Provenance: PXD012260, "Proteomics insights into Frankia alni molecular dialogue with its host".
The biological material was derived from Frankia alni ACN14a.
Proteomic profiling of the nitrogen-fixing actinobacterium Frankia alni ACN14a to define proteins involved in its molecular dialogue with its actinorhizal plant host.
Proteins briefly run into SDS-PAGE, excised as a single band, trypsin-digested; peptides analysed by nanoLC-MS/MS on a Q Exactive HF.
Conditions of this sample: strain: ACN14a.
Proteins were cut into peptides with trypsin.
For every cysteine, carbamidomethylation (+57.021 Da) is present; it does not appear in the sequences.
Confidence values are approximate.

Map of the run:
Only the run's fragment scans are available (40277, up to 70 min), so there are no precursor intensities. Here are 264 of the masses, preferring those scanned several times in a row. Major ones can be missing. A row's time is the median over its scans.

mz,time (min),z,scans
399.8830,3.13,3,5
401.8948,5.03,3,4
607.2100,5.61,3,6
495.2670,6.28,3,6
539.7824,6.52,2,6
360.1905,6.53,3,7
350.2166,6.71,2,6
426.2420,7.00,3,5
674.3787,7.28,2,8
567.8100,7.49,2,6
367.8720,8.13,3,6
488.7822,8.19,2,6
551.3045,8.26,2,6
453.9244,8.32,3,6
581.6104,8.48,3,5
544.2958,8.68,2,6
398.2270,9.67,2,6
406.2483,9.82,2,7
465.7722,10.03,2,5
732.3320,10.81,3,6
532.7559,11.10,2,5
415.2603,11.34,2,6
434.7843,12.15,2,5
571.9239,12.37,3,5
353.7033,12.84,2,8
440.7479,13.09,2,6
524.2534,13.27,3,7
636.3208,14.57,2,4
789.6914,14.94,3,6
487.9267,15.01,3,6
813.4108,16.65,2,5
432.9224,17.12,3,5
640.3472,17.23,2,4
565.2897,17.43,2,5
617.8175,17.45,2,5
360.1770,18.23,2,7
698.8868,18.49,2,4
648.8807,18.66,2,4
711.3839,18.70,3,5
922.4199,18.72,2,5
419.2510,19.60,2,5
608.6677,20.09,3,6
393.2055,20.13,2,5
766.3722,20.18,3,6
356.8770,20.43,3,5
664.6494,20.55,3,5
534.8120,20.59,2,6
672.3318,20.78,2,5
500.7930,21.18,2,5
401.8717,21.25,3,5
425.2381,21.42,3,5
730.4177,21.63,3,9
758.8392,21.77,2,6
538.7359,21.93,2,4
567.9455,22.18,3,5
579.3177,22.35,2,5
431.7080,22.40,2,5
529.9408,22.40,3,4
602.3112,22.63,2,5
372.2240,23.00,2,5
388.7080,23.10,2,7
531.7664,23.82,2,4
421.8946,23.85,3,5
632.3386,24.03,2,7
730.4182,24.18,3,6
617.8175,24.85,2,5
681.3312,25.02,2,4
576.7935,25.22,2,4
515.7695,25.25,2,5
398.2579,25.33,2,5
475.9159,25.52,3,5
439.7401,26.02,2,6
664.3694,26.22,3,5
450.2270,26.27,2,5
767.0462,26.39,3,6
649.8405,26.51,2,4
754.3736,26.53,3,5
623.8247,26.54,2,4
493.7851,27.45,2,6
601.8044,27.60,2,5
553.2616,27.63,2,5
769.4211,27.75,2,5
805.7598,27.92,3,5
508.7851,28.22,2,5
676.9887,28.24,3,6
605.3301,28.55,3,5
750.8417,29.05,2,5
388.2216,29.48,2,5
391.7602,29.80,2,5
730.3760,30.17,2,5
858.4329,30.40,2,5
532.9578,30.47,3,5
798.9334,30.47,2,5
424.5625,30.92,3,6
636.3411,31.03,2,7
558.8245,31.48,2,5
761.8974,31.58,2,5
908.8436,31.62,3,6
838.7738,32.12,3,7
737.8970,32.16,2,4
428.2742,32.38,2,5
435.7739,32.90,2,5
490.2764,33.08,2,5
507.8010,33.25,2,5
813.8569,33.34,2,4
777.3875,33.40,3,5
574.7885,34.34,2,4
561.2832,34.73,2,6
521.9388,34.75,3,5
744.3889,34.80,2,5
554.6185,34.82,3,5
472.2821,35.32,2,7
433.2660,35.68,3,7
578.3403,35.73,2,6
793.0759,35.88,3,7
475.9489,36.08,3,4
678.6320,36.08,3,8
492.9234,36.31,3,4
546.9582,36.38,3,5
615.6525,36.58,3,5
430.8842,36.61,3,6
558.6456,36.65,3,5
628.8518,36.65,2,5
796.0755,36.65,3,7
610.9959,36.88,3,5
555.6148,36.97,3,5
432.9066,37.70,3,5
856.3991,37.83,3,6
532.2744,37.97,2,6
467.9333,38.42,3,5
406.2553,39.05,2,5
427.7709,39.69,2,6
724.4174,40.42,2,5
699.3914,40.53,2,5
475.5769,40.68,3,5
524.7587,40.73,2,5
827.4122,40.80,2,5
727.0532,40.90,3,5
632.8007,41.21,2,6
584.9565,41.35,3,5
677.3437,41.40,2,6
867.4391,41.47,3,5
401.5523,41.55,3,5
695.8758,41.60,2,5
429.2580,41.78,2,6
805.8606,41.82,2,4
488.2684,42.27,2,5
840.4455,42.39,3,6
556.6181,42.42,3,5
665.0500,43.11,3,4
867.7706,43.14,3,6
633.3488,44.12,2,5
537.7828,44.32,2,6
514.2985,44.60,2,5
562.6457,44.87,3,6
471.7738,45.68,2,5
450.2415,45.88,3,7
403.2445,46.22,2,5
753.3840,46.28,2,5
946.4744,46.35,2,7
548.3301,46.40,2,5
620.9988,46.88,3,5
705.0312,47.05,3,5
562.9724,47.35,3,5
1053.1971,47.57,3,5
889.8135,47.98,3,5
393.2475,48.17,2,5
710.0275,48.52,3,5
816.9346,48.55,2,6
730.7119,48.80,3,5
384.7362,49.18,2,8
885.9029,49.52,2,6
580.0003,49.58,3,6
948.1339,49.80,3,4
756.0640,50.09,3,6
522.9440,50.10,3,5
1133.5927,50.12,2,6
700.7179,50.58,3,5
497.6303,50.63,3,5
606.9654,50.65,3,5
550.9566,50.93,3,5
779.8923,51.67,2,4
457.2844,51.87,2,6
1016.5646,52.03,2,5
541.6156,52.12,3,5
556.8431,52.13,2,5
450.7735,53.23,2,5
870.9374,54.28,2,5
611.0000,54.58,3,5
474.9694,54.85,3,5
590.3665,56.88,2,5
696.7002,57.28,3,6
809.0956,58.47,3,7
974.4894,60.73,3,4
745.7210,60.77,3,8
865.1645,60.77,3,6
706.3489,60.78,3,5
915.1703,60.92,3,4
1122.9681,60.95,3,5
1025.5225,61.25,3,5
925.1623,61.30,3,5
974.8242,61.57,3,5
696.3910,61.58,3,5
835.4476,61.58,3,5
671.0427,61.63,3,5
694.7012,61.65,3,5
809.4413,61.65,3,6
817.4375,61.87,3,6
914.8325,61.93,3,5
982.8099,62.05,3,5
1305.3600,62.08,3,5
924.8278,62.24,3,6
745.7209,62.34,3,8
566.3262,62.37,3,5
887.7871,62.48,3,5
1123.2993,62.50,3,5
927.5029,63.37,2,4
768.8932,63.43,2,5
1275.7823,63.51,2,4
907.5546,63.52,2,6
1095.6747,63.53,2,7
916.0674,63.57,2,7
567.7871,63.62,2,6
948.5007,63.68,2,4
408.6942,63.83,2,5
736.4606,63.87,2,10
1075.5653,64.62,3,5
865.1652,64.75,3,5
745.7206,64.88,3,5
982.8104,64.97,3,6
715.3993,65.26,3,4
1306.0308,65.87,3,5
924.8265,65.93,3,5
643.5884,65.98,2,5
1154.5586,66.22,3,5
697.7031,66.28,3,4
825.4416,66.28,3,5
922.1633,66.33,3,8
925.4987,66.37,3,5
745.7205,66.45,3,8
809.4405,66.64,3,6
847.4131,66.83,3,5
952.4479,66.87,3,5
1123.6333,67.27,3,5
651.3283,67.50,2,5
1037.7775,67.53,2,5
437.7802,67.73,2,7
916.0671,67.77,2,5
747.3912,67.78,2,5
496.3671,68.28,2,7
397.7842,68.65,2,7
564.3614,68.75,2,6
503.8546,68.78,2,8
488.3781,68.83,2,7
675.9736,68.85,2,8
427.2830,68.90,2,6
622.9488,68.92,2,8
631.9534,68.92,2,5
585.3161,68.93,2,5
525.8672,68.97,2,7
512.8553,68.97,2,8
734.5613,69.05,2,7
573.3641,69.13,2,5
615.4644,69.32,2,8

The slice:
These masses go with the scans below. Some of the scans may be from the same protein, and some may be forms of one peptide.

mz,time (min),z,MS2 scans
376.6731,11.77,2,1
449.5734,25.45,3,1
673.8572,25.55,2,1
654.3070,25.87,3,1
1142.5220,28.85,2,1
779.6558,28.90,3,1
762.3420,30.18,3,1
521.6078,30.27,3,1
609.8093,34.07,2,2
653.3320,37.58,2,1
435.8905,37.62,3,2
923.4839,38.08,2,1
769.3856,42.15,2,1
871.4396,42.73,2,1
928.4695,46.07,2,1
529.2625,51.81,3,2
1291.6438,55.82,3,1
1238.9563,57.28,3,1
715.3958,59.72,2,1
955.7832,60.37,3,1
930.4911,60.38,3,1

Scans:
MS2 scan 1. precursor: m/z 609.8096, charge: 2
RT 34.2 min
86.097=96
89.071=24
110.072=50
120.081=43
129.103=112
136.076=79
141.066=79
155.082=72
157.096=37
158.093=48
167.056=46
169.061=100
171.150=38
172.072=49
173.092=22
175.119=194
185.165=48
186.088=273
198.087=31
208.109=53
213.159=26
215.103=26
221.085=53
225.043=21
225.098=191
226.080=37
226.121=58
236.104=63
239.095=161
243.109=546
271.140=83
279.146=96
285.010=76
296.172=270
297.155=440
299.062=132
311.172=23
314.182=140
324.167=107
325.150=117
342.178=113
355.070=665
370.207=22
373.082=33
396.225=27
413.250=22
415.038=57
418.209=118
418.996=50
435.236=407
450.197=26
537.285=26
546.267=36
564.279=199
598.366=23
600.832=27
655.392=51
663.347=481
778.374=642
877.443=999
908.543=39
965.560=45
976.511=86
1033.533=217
Putative IDs:
  ANGVVDVEPYR	99%
Assigned peaks: 877.443: y7, 778.374: y6, 243.109: b3, 663.347: y5, 435.236: y3, 186.088: b2, 1033.533: y9, 564.279: y4, 175.119: y1, 225.098: b3-H2O, 314.182: a4, 418.209: y3-NH3, 325.150: b4-NH3, 342.178: b4, 129.103: int(GV-CO), 324.167: b4-H2O, 169.061: b2-NH3, 976.511: y8, 271.140: int(NGV), 136.076: immonium Y, 172.072: int(NG), 158.093: a2, 157.096: int(GV), 226.080: b3-NH3, 546.267: y4-H2O, 215.103: int(VD), 370.207: int(NGVV)

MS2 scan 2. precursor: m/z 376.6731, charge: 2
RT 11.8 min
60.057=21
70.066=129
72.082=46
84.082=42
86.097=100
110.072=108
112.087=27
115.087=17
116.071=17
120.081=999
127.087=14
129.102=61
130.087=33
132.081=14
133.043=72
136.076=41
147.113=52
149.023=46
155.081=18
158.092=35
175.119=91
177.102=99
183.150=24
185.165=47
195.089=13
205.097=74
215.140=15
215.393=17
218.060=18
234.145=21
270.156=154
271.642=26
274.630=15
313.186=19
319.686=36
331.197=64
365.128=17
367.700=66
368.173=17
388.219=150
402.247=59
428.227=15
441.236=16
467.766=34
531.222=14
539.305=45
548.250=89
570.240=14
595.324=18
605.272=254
Putative IDs:
  FGCGPSK	99%
Assigned peaks: 120.081: immonium F, 605.272: y6, 388.219: y4, 70.066: immonium P, 177.102: a2, 548.250: y5, 205.097: b2, 133.043: immonium C(cam), 331.197: y3, 129.102: y1-H2O, 147.113: y1, 84.082: immonium K-NH3, 130.087: y1-NH3, 234.145: y2, 313.186: y3-H2O, 155.081: int(GP), 218.060: int(GC), 365.128: b3, 274.630: y5++, 127.087: int(GP-CO), 531.222: y5-NH3

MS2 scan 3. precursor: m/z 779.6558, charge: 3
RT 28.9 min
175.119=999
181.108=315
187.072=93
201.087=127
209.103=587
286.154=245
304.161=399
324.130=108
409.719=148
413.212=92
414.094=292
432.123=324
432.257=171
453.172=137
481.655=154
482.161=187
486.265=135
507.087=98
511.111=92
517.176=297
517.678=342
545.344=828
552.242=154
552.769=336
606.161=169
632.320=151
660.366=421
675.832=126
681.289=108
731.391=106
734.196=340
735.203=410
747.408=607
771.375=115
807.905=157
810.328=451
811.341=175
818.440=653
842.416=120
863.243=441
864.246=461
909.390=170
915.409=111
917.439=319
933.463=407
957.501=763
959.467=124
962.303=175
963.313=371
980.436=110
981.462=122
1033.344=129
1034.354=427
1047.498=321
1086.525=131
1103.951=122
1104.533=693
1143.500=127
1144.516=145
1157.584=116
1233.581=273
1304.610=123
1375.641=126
Putative IDs:
  HADEVEEVAAEGNDASDLKER + an iron(III) ion in place of three protons (+52.911 Da) (site open)	90%
Assigned peaks: 175.119: y1, 545.344: y4, 1104.533: y10, 818.440: y7, 747.408: y6, 209.103: b2, 864.246: b7 isotope, 863.243: b7, 660.366: y5, 933.463: y8, 304.161: y2, 517.678: b9++ isotope, 734.196: b6, 552.769: y10++, 432.123: b7++, 1047.498: y9, 181.108: a2, 517.176: b9++, 1233.581: y11, 286.154: y2-H2O, 482.161: b8++ isotope, 962.303: b8, 432.257: y3, 481.655: b8++, 552.242: b5, 409.719: y7++, 453.172: b4, 1086.525: y10-H2O, 1033.344: b9, 201.087: int(AE), 1375.641: y13, 1304.610: y12, 324.130: b3, 187.072: int(AD)

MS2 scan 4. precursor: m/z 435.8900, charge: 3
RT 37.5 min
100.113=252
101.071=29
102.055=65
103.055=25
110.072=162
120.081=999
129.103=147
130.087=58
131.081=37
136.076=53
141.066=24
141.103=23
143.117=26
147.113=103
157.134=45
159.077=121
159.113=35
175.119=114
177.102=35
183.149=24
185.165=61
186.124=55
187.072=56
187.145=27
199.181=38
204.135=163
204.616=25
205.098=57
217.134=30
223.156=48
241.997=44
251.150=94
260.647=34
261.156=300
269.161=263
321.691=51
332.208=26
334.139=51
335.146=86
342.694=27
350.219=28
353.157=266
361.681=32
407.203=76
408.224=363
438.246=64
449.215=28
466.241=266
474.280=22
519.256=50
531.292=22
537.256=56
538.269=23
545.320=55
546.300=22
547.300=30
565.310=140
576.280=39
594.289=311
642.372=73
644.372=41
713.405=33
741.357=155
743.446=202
Putative IDs:
  SQHLVFGEFGGK	99%
Assigned peaks: 120.081: immonium F, 408.224: y4, 594.289: y6, 261.156: y3, 466.241: b4, 353.157: b3, 204.135: y2, 110.072: immonium H, 741.357: y7, 129.103: y1-H2O, 565.310: b5, 159.077: int(GE-CO), 147.113: y1, 251.150: int(HL), 335.146: b3-H2O, 102.055: immonium E, 438.246: a4, 130.087: y1-NH3, 205.098: int(FG), 187.072: int(GE), 186.124: y2-H2O, 334.139: int(FGE), 519.256: y5-H2O, 223.156: int(HL-CO), 576.280: y6-H2O, 131.081: y3++, 177.102: int(FG-CO), 547.300: b5-H2O, 101.071: immonium Q, 449.215: b4-NH3, 350.219: int(HLV), 204.616: y4++

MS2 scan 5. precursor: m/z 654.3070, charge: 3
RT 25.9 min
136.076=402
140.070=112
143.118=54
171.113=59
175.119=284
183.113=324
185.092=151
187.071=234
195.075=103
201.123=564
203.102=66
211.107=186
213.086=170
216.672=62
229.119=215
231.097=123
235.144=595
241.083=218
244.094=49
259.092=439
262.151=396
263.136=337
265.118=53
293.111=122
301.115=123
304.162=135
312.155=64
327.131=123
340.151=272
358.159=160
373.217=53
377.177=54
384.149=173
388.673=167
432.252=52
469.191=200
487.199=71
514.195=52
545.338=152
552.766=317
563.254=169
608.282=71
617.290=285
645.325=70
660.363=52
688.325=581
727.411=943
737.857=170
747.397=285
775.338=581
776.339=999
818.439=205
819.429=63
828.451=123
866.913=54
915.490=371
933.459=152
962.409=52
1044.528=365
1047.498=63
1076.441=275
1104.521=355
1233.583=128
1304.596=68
Compared with scan 3, the neutral mass is about 376.05 Da lighter. The peaks in common include that scan's y6, y7, y8, y9, y10, y10++, y11 and y12. Moved by the same mass: scan 3's b6 to 358.159 (b3 here), b7 to 487.199 (b4 here).
Putative IDs:
  EVEEVAAEGNDASDLKER	99%
Assigned peaks: 688.325: y13++, 201.123: a2, 1104.521: y10, 552.766: y10++, 747.397: y6, 617.290: y11++, 175.119: y1, 340.151: b3-H2O, 229.119: b2, 818.439: y7, 469.191: b4-H2O, 211.107: b2-H2O, 737.857: y14++, 358.159: b3, 933.459: y8, 545.338: y4, 304.162: y2, 1233.583: y11, 301.115: int(EGN), 608.282: y11-H2O++, 487.199: b4, 1304.596: y12, 1047.498: y9, 866.913: y16++, 660.363: y5, 432.252: y3

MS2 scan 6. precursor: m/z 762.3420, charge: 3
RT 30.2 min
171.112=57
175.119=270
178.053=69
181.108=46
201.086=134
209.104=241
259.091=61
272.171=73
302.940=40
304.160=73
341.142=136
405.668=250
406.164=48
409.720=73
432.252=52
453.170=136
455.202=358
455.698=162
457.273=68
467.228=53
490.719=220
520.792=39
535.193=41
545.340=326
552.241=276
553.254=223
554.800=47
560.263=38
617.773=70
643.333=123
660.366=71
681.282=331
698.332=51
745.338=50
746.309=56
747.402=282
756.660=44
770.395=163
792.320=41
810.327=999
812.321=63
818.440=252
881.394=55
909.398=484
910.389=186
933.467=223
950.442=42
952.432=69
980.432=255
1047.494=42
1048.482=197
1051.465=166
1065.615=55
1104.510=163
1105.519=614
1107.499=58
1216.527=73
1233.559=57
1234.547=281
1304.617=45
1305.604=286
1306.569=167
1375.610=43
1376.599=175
Relative to scan 3, the neutral mass is about 51.94 Da lighter. Recurring here: that scan's y2, y3, y4, y5, y6, y7, y7++ and y8.
Putative IDs:
  HADEVEEVAAEGN[Deamidated]DASDLKER	98%
Assigned peaks: 810.327: b7, 1105.519: y10, 909.398: b8, 455.202: b8++, 681.282: b6, 545.340: y4, 1305.604: y12, 747.402: y6, 1234.547: y11, 552.241: b5, 175.119: y1, 980.432: b9, 818.440: y7, 405.668: b7++, 209.104: b2, 553.254: y10++, 933.467: y8, 490.719: b9++, 1048.482: y9, 1051.465: b10, 453.170: b4, 341.142: b6++, 201.086: int(AE), 643.333: y5-NH3, 304.160: y2, 409.720: y7++, 1216.527: y11-H2O, 660.366: y5, 617.773: y11++, 952.432: a9, 259.091: int(EE), 171.112: int(VA), 881.394: a8, 467.228: y8++, 432.252: y3, 181.108: a2, 756.660: precursor-NH3+++, 792.320: b7-H2O

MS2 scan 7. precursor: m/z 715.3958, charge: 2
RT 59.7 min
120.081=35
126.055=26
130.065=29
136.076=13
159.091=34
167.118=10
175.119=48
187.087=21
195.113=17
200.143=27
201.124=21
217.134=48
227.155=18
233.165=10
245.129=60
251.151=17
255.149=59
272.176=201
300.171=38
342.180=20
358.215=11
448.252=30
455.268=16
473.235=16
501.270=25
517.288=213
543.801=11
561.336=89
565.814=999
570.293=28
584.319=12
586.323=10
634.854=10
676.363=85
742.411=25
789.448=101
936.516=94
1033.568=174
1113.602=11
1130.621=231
Putative IDs:
  WIPPFLDLTTAR	99%
Assigned peaks: 565.814: y10++, 1130.621: y10, 517.288: y9++, 272.176: a2, 1033.568: y9, 789.448: y7, 936.516: y8, 561.336: y5, 676.363: y6, 245.129: int(PF), 175.119: y1, 217.134: int(PF-CO), 300.171: b2, 120.081: immonium F, 159.091: immonium W, 448.252: y4, 570.293: int(PPFLD), 342.180: int(PPF), 195.113: int(PP), 455.268: int(IPPF), 358.215: int(PFL), 1113.602: y10-NH3, 586.323: int(PFLDL), 167.118: int(PP-CO)

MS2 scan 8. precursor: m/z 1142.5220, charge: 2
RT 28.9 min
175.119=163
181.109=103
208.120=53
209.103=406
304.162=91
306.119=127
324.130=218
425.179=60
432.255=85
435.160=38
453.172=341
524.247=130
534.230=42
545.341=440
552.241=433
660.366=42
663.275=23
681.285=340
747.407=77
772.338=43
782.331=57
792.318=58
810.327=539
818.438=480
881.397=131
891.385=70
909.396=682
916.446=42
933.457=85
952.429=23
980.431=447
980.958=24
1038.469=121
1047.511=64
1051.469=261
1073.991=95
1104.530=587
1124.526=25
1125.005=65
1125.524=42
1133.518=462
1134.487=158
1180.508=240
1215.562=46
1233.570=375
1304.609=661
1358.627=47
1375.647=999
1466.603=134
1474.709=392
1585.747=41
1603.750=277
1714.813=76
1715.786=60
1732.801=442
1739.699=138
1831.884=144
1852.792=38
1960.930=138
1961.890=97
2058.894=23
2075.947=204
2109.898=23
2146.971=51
Compared with scan 6, the neutral mass is about 0.97 Da lighter. Shared peaks include scan 6's y1, y2, y3, y4, y5, y6, y7 and y8. Moved by the same mass: that scan's y9 to 1047.511, y10 to 1104.530, y11 to 1233.570, y12 to 1304.609.
Putative IDs:
  HADEVEEVAAEGNDASDLKER	99%
Assigned peaks: 1375.647: y13, 909.396: b8, 1304.609: y12, 1104.530: y10, 810.327: b7, 818.438: y7, 1133.518: precursor-H2O++, 980.431: b9, 1732.801: y16, 545.341: y4, 552.241: b5, 209.103: b2, 1474.709: y14, 1233.570: y11, 453.172: b4, 681.285: b6, 1603.750: y15, 1051.469: b10, 1180.508: b11, 324.130: b3, 2075.947: y19, 175.119: y1, 1739.699: b17, 1466.603: b14, 881.397: a8, 524.247: a5, 306.119: b3-H2O, 1038.469: y19++, 181.109: a2, 1073.991: y20++, 304.162: y2, 432.255: y3, 933.457: y8, 747.407: y6, 891.385: b8-H2O, 1047.511: y9, 1715.786: y16-NH3, 425.179: a4, 792.318: b7-H2O, 782.331: a7, 2146.971: y20, 1358.627: y13-NH3, 1215.562: y11-H2O, 660.366: y5, 534.230: b5-H2O, 916.446: y17++, 1585.747: y15-H2O, 1852.792: b18, 435.160: b4-H2O, 980.958: y18++, 2058.894: y19-NH3, 663.275: b6-H2O

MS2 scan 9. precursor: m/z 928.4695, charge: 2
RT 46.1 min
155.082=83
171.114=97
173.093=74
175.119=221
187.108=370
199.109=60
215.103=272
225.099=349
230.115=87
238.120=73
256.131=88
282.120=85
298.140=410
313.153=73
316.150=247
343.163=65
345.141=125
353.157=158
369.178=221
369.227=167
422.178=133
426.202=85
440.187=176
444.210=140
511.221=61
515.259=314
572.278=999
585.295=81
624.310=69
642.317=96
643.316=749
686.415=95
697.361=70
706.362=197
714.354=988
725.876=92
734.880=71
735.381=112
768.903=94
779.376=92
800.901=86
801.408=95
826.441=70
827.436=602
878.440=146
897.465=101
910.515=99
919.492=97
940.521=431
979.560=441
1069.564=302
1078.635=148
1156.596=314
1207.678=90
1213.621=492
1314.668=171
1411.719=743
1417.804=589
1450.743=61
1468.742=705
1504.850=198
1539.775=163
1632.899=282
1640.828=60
Putative IDs:
  DVTAGPTGSELLAAGPGGER picked at isotope +1	99%
Assigned peaks: 572.278: y6, 714.354: y8, 643.316: y7, 1411.719: y15, 1468.742: y16, 827.436: y9, 1213.621: y13, 940.521: y10, 298.140: b3-H2O, 187.108: a2, 515.259: y5, 1156.596: y12, 1069.564: y11, 215.103: b2, 316.150: b3, 175.119: y1, 369.178: b4-H2O, 706.362: y15++, 1314.668: y14, 1539.775: y17, 444.210: b5, 735.381: y16++ isotope, 171.114: int(PT-CO), 642.317: b7, 725.876: y16-H2O++, 256.131: int(GPT), 230.115: int(TAG), 426.202: b5-H2O, 155.082: int(GP), 173.093: int(TA), 238.120: int(GPT-H2O), 313.153: int(GPTG), 734.880: y16++, 697.361: y15-H2O++, 343.163: int(PTGS), 1450.743: y16-H2O, 1640.828: y18, 199.109: int(PT)

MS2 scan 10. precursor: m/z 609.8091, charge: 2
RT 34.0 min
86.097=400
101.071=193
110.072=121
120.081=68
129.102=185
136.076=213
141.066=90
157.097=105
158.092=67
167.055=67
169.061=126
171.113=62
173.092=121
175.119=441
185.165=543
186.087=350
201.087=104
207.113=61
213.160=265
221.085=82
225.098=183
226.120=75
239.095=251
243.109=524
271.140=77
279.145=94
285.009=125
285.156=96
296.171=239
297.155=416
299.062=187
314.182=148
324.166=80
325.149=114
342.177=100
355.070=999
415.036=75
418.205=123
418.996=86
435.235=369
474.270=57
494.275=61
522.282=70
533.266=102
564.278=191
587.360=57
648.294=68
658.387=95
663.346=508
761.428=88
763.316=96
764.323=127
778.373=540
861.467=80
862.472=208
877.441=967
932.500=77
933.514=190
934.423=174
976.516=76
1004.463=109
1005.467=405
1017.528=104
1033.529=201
The same precursor as scan 1 and at about the same time. The peaks in common include that scan's y1, y3, y4, y5, y6, y7, y8 and y9.
Putative IDs:
  ANGVVDVEPYR	99%
Assigned peaks: 877.441: y7, 778.373: y6, 243.109: b3, 663.346: y5, 175.119: y1, 435.235: y3, 186.087: b2, 136.076: immonium Y, 1033.529: y9, 564.278: y4, 129.102: int(GV-CO), 225.098: b3-H2O, 314.182: a4, 169.061: b2-NH3, 418.205: y3-NH3, 325.149: b4-NH3, 157.097: int(GV), 342.177: b4, 324.166: b4-H2O, 271.140: int(NGV), 976.516: y8, 158.092: a2

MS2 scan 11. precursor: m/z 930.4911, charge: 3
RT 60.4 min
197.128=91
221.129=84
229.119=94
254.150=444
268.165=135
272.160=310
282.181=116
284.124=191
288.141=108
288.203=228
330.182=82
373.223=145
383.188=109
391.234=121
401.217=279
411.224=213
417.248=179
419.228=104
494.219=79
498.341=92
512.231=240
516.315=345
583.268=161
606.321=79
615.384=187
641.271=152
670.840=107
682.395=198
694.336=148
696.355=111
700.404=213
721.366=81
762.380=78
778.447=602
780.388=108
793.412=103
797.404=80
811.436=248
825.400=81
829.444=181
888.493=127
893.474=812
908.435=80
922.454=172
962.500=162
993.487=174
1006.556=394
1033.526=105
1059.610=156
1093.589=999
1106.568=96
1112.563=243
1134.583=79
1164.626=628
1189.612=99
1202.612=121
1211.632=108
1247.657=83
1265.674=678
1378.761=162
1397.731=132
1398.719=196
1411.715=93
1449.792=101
Putative IDs:
  VATFPAIEPADVEALTASIDYVVERL	99%
Assigned peaks: 1093.589: y9, 893.474: y7, 1265.674: y11, 1164.626: y10, 778.447: y6, 254.150: b3-H2O, 1006.556: y8, 516.315: y4, 272.160: b3, 401.217: b4-H2O, 811.436: b8-H2O, 1112.563: b11, 288.203: y2, 411.224: int(PAIE), 700.404: b7, 682.395: b7-H2O, 284.124: int(PAD), 615.384: y5, 829.444: b8, 417.248: y3, 1378.761: y12, 391.234: a4, 282.181: int(PAI), 1211.632: b12, 419.228: b4, 1449.792: y13, 229.119: int(VE), 1411.715: b14, 1247.657: y11-H2O

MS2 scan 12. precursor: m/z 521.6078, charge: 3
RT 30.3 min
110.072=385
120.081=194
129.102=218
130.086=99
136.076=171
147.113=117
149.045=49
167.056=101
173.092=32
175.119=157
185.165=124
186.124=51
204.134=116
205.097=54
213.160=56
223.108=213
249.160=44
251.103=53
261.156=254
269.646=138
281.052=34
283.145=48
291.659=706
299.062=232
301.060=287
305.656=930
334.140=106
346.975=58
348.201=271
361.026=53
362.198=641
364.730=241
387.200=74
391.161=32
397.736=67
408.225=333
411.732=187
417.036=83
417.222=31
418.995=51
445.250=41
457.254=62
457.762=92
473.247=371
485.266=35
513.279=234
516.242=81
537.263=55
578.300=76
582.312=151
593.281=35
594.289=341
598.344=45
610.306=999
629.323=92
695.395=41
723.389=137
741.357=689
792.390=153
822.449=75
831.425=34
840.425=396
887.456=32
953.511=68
Relative to scan 4, this peptide measures about 257.15 Da heavier. Recurring here: scan 4's y1, y2, y3, y4, y6 and y7. Moved by the same mass: scan 4's b3 to 610.306 (b5 here), b4 to 723.389 (b6 here).
Putative IDs:
  TRSQHLVFGEFGGK	99%
Assigned peaks: 610.306: b5, 305.656: b5++, 741.357: y7, 362.198: b6++, 840.425: y8, 110.072: immonium H, 473.247: b4, 594.289: y6, 408.225: y4, 261.156: y3, 129.102: y1-H2O, 120.081: immonium F, 411.732: b7++, 582.312: a5, 723.389: b6, 185.165: int(LV-CO), 147.113: y1, 204.134: y2, 334.140: int(FGE), 130.086: y1-NH3, 578.300: b10++, 953.511: y9, 213.160: int(LV), 537.263: y5, 205.097: int(FG), 186.124: y2-H2O, 445.250: a4, 695.395: a6, 485.266: b8++, 593.281: b5-NH3, 391.161: int(GEFG)

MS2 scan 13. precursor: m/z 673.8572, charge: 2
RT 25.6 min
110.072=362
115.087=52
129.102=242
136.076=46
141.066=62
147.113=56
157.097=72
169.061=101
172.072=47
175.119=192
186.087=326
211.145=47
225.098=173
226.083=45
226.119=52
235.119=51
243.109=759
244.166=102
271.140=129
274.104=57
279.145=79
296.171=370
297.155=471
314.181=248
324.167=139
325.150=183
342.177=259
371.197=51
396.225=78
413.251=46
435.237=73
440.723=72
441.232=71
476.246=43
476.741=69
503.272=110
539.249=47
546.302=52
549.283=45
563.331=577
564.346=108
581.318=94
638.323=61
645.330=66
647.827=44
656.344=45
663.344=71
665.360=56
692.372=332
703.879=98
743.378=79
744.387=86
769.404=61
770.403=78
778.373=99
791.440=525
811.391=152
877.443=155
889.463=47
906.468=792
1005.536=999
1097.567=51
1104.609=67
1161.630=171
Relative to scan 1, the neutral mass is about 128.10 Da heavier. Shared peaks include that scan's b2, b3 and b4. Shifted by that mass: scan 1's y3 to 563.331 (y4 here), y4 to 692.372 (y5 here), y5 to 791.440 (y6 here), y6 to 906.468 (y7 here), y7 to 1005.536 (y8 here).
Putative IDs:
  ANGVVDVEPYRK	99%
Assigned peaks: 1005.536: y8, 906.468: y7, 243.109: b3, 563.331: y4, 791.440: y6, 692.372: y5, 186.087: b2, 342.177: b4, 314.181: a4, 129.102: y1-H2O, 325.150: b4-NH3, 225.098: b3-H2O, 1161.630: y10, 324.167: b4-H2O, 271.140: int(NGV), 503.272: y8++, 169.061: b2-NH3, 581.318: y10++, 396.225: y6++, 157.097: int(GV), 1104.609: y9, 147.113: y1, 546.302: y4-NH3, 172.072: int(NG), 539.249: b6-NH3, 136.076: immonium Y, 226.083: b3-NH3

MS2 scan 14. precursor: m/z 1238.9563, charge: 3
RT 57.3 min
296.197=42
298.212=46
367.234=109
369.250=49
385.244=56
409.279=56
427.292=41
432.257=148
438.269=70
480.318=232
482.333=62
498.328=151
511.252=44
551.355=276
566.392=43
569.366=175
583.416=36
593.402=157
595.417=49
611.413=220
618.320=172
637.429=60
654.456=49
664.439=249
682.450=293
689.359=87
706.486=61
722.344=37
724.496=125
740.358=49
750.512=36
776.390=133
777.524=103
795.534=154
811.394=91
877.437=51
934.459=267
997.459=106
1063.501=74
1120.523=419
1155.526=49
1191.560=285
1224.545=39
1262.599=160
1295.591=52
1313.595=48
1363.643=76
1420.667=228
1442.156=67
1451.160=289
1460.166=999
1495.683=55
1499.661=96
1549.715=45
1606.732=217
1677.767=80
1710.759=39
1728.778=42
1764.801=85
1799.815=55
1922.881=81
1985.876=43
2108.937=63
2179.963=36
Putative IDs: no confident match

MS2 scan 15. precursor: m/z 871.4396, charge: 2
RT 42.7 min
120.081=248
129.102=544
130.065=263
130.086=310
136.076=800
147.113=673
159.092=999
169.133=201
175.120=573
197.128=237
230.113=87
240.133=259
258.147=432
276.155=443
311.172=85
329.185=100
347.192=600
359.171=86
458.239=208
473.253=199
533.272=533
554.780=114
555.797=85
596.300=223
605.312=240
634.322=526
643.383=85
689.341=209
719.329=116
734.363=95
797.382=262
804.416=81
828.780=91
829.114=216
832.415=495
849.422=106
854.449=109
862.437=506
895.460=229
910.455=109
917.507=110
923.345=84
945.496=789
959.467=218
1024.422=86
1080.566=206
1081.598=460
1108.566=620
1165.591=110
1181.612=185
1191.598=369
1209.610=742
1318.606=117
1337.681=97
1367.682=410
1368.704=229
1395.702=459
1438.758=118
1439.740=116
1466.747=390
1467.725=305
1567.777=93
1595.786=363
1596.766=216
Putative IDs:
  RTAESSSILYTWAEK	99%
Assigned peaks: 159.092: immonium W, 136.076: immonium Y, 945.496: b9, 1209.610: b11, 147.113: y1, 1108.566: b10, 347.192: y3, 129.102: y1-H2O, 533.272: y4, 634.322: y5, 862.437: precursor-H2O++, 832.415: b8, 1395.702: b12, 276.155: y2, 258.147: y2-H2O, 1466.747: b13, 1191.598: b11-H2O, 1595.786: b14, 130.086: y1-NH3, 1467.725: y13-NH3, 797.382: y6, 605.312: b11++, 596.300: b11-H2O++, 689.341: b12-H2O++, 458.239: b4, 1080.566: a10, 473.253: b9++, 1181.612: a11, 719.329: b7, 554.780: b10++, 917.507: a9, 910.455: y7, 329.185: y3-H2O, 734.363: y13-NH3++, 1567.777: y14-H2O, 359.171: int(TWA), 555.797: y9++, 804.416: a8

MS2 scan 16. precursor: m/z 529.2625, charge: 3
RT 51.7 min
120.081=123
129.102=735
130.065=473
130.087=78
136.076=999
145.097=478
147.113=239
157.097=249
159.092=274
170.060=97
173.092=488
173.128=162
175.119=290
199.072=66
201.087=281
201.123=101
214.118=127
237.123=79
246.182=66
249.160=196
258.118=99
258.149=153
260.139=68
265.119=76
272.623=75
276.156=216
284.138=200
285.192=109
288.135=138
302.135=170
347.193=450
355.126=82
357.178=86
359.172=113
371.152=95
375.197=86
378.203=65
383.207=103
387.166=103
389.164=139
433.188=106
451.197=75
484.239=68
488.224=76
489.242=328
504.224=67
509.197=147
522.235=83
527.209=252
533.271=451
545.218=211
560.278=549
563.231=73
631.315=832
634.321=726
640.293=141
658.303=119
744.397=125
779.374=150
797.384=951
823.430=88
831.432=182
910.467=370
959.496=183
Relative to scan 15, the neutral mass is about 156.10 Da lighter. The peaks in common include scan 15's y1, y2, y3, y4, y5, y6 and y7. Moved by the same mass: that scan's b4 to 302.135 (b3 here), b7 to 563.231 (b6 here).
Putative IDs:
  TAESSSILYTWAEK	99%
Assigned peaks: 136.076: immonium Y, 797.384: y6, 129.102: y1-H2O, 634.321: y5, 173.092: b2, 145.097: a2, 533.271: y4, 347.193: y3, 910.467: y7, 201.087: int(AE), 159.092: immonium W, 147.113: y1, 276.156: y2, 545.218: b6-H2O, 302.135: b3, 173.128: int(SI-CO), 779.374: y6-H2O, 389.164: b4, 288.135: int(TW), 658.303: b7-H2O, 359.172: int(TWA), 433.188: int(YTW-H2O), 387.166: int(WAE), 201.123: int(SI), 371.152: b4-H2O, 522.235: int(YTWA), 237.123: int(YT-CO), 130.087: y1-NH3, 265.119: int(YT), 451.197: int(YTW), 563.231: b6, 260.139: int(TW-CO), 378.203: int(LYT)
Further peaks fit a co-eluting peptide: GVGVAELGASIAANAER (3+, m/z 528.95): 157.097: b2, 175.119: y1, 214.118: b3, 375.197: y3, 489.242: y4, 560.278: y5, 631.315: y6, 744.397: y7, 831.432: y8, 959.496: y10

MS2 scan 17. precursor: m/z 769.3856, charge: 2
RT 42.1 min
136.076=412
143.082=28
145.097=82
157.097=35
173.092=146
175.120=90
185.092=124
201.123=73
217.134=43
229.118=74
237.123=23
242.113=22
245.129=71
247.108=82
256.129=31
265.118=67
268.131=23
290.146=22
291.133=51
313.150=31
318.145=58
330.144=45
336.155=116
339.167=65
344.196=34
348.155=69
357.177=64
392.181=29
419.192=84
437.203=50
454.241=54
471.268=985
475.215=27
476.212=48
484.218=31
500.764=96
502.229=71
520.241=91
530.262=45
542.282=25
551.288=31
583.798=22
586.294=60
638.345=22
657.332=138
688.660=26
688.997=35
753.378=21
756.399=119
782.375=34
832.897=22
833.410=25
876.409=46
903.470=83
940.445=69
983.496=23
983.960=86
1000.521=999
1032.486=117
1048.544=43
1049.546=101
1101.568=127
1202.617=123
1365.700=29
Putative IDs:
  TAYTTPFVADPAQR	99%
Assigned peaks: 1000.521: y9, 471.268: y4, 136.076: immonium Y, 173.092: b2, 657.332: y6, 1101.568: y10, 1202.617: y11, 756.399: y7, 336.155: b3, 500.764: y9++, 520.241: b5-H2O, 175.120: y1, 419.192: b4-H2O, 903.470: y8, 145.097: a2, 247.108: int(YT-H2O), 245.129: int(PF), 265.118: int(YT), 586.294: y5, 318.145: b3-H2O, 454.241: y4-NH3, 437.203: b4, 530.262: int(PFVAD), 217.134: int(PF-CO), 344.196: int(PFV), 782.375: b7, 551.288: y10++, 542.282: y10-H2O++, 237.123: int(YT-CO), 983.496: y9-NH3

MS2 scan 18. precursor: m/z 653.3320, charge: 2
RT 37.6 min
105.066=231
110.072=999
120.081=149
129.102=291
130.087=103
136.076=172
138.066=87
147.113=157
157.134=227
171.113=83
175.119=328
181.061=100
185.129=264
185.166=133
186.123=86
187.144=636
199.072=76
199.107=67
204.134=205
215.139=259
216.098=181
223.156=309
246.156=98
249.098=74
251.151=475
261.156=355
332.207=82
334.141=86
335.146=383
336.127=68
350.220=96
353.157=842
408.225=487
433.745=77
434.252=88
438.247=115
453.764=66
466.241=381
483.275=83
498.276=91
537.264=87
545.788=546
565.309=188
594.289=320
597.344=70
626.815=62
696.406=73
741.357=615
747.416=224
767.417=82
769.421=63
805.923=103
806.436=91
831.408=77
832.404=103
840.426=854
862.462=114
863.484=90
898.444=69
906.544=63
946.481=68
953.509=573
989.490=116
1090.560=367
The same neutral mass as scan 4, at another charge and at about the same time. The peaks in common include scan 4's b4, b5, y1, y2, y3, y4, y6 and y7.
Putative IDs:
  SQHLVFGEFGGK	99%
Assigned peaks: 110.072: immonium H, 840.426: y8, 353.157: b3, 741.357: y7, 953.509: y9, 545.788: y10++, 408.225: y4, 251.151: int(HL), 335.146: b3-H2O, 466.241: b4, 1090.560: y10, 261.156: y3, 594.289: y6, 223.156: int(HL-CO), 129.102: y1-H2O, 204.134: y2, 565.309: b5, 216.098: b2, 147.113: y1, 120.081: immonium F, 438.247: a4, 130.087: y1-NH3, 350.220: int(HLV), 537.264: y5, 186.123: y2-H2O, 334.141: int(FGE), 199.072: b2-NH3, 898.444: b8, 336.127: b3-NH3

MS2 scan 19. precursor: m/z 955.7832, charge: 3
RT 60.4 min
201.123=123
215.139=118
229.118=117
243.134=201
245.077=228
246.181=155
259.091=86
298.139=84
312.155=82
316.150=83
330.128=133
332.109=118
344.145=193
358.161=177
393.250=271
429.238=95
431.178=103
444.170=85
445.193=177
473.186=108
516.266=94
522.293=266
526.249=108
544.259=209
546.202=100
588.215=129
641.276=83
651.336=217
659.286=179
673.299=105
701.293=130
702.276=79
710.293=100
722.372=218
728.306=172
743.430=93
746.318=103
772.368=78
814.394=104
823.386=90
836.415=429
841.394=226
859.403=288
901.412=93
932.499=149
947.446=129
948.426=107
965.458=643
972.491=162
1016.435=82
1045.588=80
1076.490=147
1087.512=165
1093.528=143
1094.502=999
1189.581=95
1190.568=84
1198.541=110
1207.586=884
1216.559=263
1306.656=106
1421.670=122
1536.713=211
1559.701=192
Putative IDs:
  LSEDVDSLLDEIDDVLEENAEEFVK	99%
Assigned peaks: 1094.502: y9, 1207.586: y10, 965.458: y8, 836.415: y7, 859.403: b8, 393.250: y3, 522.293: y4, 1216.559: b11, 245.077: int(ED), 841.394: b8-H2O, 722.372: y6, 651.336: y5, 1536.713: y13, 544.259: b5, 243.134: int(EI), 344.145: int(EDV), 1559.701: b14, 659.286: b6, 445.193: b4, 358.161: int(LDE), 728.306: b7-H2O, 1087.512: b10, 972.491: b9, 246.181: y2, 1076.490: y9-H2O, 330.128: int(DVD), 201.123: b2, 1421.670: y12, 332.109: int(SED), 215.139: int(EI-CO), 229.118: int(LD), 1198.541: b11-H2O, 526.249: b5-H2O, 473.186: int(DEID), 948.426: y8-NH3, 1306.656: y11, 431.178: int(SEDV), 746.318: b7, 429.238: int(DSLL), 1189.581: y10-H2O, 516.266: a5, 259.091: int(EE), 444.170: int(EENA), 298.139: int(DSL-H2O), 1190.568: y10-NH3, 641.276: b6-H2O, 316.150: int(DSL), 312.155: b3-H2O

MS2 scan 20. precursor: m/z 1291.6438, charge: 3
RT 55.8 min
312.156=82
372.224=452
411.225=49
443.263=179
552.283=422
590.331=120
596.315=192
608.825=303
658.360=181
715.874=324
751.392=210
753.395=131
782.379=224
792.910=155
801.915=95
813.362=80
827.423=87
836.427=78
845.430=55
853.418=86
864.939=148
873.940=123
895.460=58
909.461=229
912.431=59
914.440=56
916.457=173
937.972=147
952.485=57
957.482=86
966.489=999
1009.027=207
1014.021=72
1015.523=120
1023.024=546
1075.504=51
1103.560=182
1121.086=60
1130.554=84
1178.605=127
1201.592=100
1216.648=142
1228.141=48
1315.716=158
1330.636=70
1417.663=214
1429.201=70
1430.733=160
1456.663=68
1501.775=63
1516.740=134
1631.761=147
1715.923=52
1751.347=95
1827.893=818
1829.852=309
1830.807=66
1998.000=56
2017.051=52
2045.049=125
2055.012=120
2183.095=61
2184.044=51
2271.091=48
Putative IDs:
  RPVGADADALHLVDATSGAGGLPVDVSEADVYYFAPQK picked at isotope +1	99%
Assigned peaks: 1827.893: y16, 1023.024: b22++, 372.224: y3, 552.283: b11++, 715.874: b14++, 608.825: b12++, 909.461: b19++, 782.379: b8, 1417.663: y12, 751.392: b15++, 596.315: b6, 1103.560: b11, 658.360: b13++, 443.263: y4, 916.457: y7, 1430.733: b14, 1315.716: b13, 792.910: b16-H2O++, 864.939: b18-H2O++, 1631.761: y14, 937.972: b20++, 1216.648: b12, 1516.740: y13, 753.395: y6, 1178.605: b25++, 2045.049: b22, 873.940: b18++, 2055.012: y19, 590.331: y5, 1015.523: y8, 1201.592: y10, 1751.347: y35-H2O++, 801.915: b16++, 853.418: b9, 957.482: b21-H2O++, 1130.554: y9, 312.156: int(PVD), 836.427: b17-H2O++, 1014.021: b22-H2O++, 1429.201: b30++, 1330.636: y11, 1501.775: b15, 1121.086: b24++, 914.440: y16++, 1998.000: y18, 845.430: b17++, 2017.051: a22, 411.225: int(PVDV), 1228.141: b26++

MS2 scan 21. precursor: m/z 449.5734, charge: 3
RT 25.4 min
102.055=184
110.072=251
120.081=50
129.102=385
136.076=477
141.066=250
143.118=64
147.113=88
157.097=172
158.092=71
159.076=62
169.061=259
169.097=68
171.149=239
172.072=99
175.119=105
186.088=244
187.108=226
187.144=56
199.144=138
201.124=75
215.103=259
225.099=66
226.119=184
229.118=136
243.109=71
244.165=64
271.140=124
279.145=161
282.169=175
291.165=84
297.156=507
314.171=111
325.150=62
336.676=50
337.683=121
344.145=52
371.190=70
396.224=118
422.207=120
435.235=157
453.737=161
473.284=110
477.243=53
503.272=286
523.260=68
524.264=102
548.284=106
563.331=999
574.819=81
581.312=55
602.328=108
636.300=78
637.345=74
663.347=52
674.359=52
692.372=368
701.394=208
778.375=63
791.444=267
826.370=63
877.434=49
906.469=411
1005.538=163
The same neutral mass as scan 13, in a different charge state and at about the same time. Recurring here: scan 13's y4, y5, y6, y6++, y7, y8, y8++ and y10++.
Putative IDs:
  ANGVVDVEPYRK	99%
Assigned peaks: 563.331: y4, 136.076: immonium Y, 906.469: y7, 129.102: y1-H2O, 692.372: y5, 503.272: y8++, 791.444: y6, 169.061: b2-NH3, 215.103: int(VD), 186.088: b2, 171.149: int(VV-CO), 187.108: int(VD-CO), 102.055: immonium E, 282.169: y4++, 157.097: int(GV), 1005.538: y8, 453.737: y7++, 199.144: int(VV), 229.118: int(VE), 271.140: int(NGV), 337.683: y5-H2O++, 396.224: y6++, 314.171: int(VVD), 172.072: int(NG), 147.113: y1, 201.124: int(VE-CO), 243.109: b3, 158.092: a2, 371.190: int(GVVD), 225.099: b3-H2O, 325.150: b4-NH3, 581.312: y10++, 674.359: y5-H2O, 344.145: int(DVE)

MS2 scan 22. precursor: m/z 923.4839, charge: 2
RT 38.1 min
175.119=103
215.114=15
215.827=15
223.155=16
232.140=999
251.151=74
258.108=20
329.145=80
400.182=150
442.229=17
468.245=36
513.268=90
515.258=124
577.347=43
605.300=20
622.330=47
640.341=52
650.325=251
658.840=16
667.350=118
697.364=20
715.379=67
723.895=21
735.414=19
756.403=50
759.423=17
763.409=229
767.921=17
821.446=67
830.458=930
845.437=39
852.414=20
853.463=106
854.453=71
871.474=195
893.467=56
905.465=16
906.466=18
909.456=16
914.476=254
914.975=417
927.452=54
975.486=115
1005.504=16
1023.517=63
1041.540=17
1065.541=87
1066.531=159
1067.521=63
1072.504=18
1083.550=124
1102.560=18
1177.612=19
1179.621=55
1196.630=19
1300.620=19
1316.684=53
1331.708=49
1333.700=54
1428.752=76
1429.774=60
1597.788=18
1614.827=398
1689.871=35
Putative IDs:
  ADAAAIHLPDSLRPADGR	99%
Assigned peaks: 232.140: y2, 830.458: y16++, 914.975: precursor-NH3++, 1614.827: b16, 914.476: precursor-H2O++, 650.325: b7, 763.409: b8, 871.474: y8, 1066.531: y10-NH3, 400.182: b5, 1083.550: y10, 515.258: y5, 667.350: y12++, 975.486: b10, 853.463: y8-H2O, 175.119: y1, 513.268: b6, 1065.541: y10-H2O, 329.145: b4, 1428.752: b14, 251.151: int(IH), 854.453: y8-NH3, 715.379: y13-NH3++, 821.446: y16-H2O++, 1429.774: y13-NH3, 1179.621: y11-NH3, 1333.700: y12, 1316.684: y12-NH3, 1331.708: b13, 622.330: a7, 723.895: y13++, 258.108: b3, 1196.630: y11, 735.414: a8, 1597.788: b16-NH3, 759.423: y14++, 658.840: y12-NH3++, 223.155: int(IH-CO), 215.114: y2-NH3

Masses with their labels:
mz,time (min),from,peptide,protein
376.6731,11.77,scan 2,FGCGPSK,serC
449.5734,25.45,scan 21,ANGVVDVEPYRK,serC
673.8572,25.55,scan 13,ANGVVDVEPYRK,serC
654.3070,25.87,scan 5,EVEEVAAEGNDASDLKER,pup
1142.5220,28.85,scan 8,HADEVEEVAAEGNDASDLKER,pup
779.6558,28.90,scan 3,"HADEVEEVAAEGNDASDLKER plus an iron(III) ion in place of three protons (+52.911 Da), site not determined",pup
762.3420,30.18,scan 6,HADEVEEVAAEGN[Deamidated]DASDLKER,pup
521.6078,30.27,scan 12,TRSQHLVFGEFGGK,serC
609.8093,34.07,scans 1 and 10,ANGVVDVEPYR,serC
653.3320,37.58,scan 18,SQHLVFGEFGGK,serC
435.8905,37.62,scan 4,SQHLVFGEFGGK,serC
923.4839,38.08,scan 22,ADAAAIHLPDSLRPADGR,serC
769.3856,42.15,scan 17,TAYTTPFVADPAQR,serC
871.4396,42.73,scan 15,RTAESSSILYTWAEK,serC
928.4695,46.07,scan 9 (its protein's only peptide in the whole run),DVTAGPTGSELLAAGPGGER picked at isotope +1,murE (rests on one peptide)
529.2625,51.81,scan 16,TAESSSILYTWAEK,serC
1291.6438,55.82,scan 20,RPVGADADALHLVDATSGAGGLPVDVSEADVYYFAPQK picked at isotope +1,serC
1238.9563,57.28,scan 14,unassigned,-
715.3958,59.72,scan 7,WIPPFLDLTTAR,serC
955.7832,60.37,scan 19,LSEDVDSLLDEIDDVLEENAEEFVK,pup
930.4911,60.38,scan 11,VATFPAIEPADVEALTASIDYVVERL,serC

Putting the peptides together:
- Scans 1, 2, 4, 7, 10, 11, 12, 13, 15, 16, 17, 18, 20, 21 and 22: 12 peptides of Phosphoserine aminotransferase (serC, Q0RUF0). These scans cover residues 2-26, 96-109, 162-199, 229-240, 279-307, 330-341 and 349-374 of its 374 residues.
- Scans 3, 5, 6, 8 and 19: 3 peptides of Prokaryotic ubiquitin-like protein Pup (pup, Q0RLT9). These scans cover residues 16-36 and 40-64 of its 72 residues.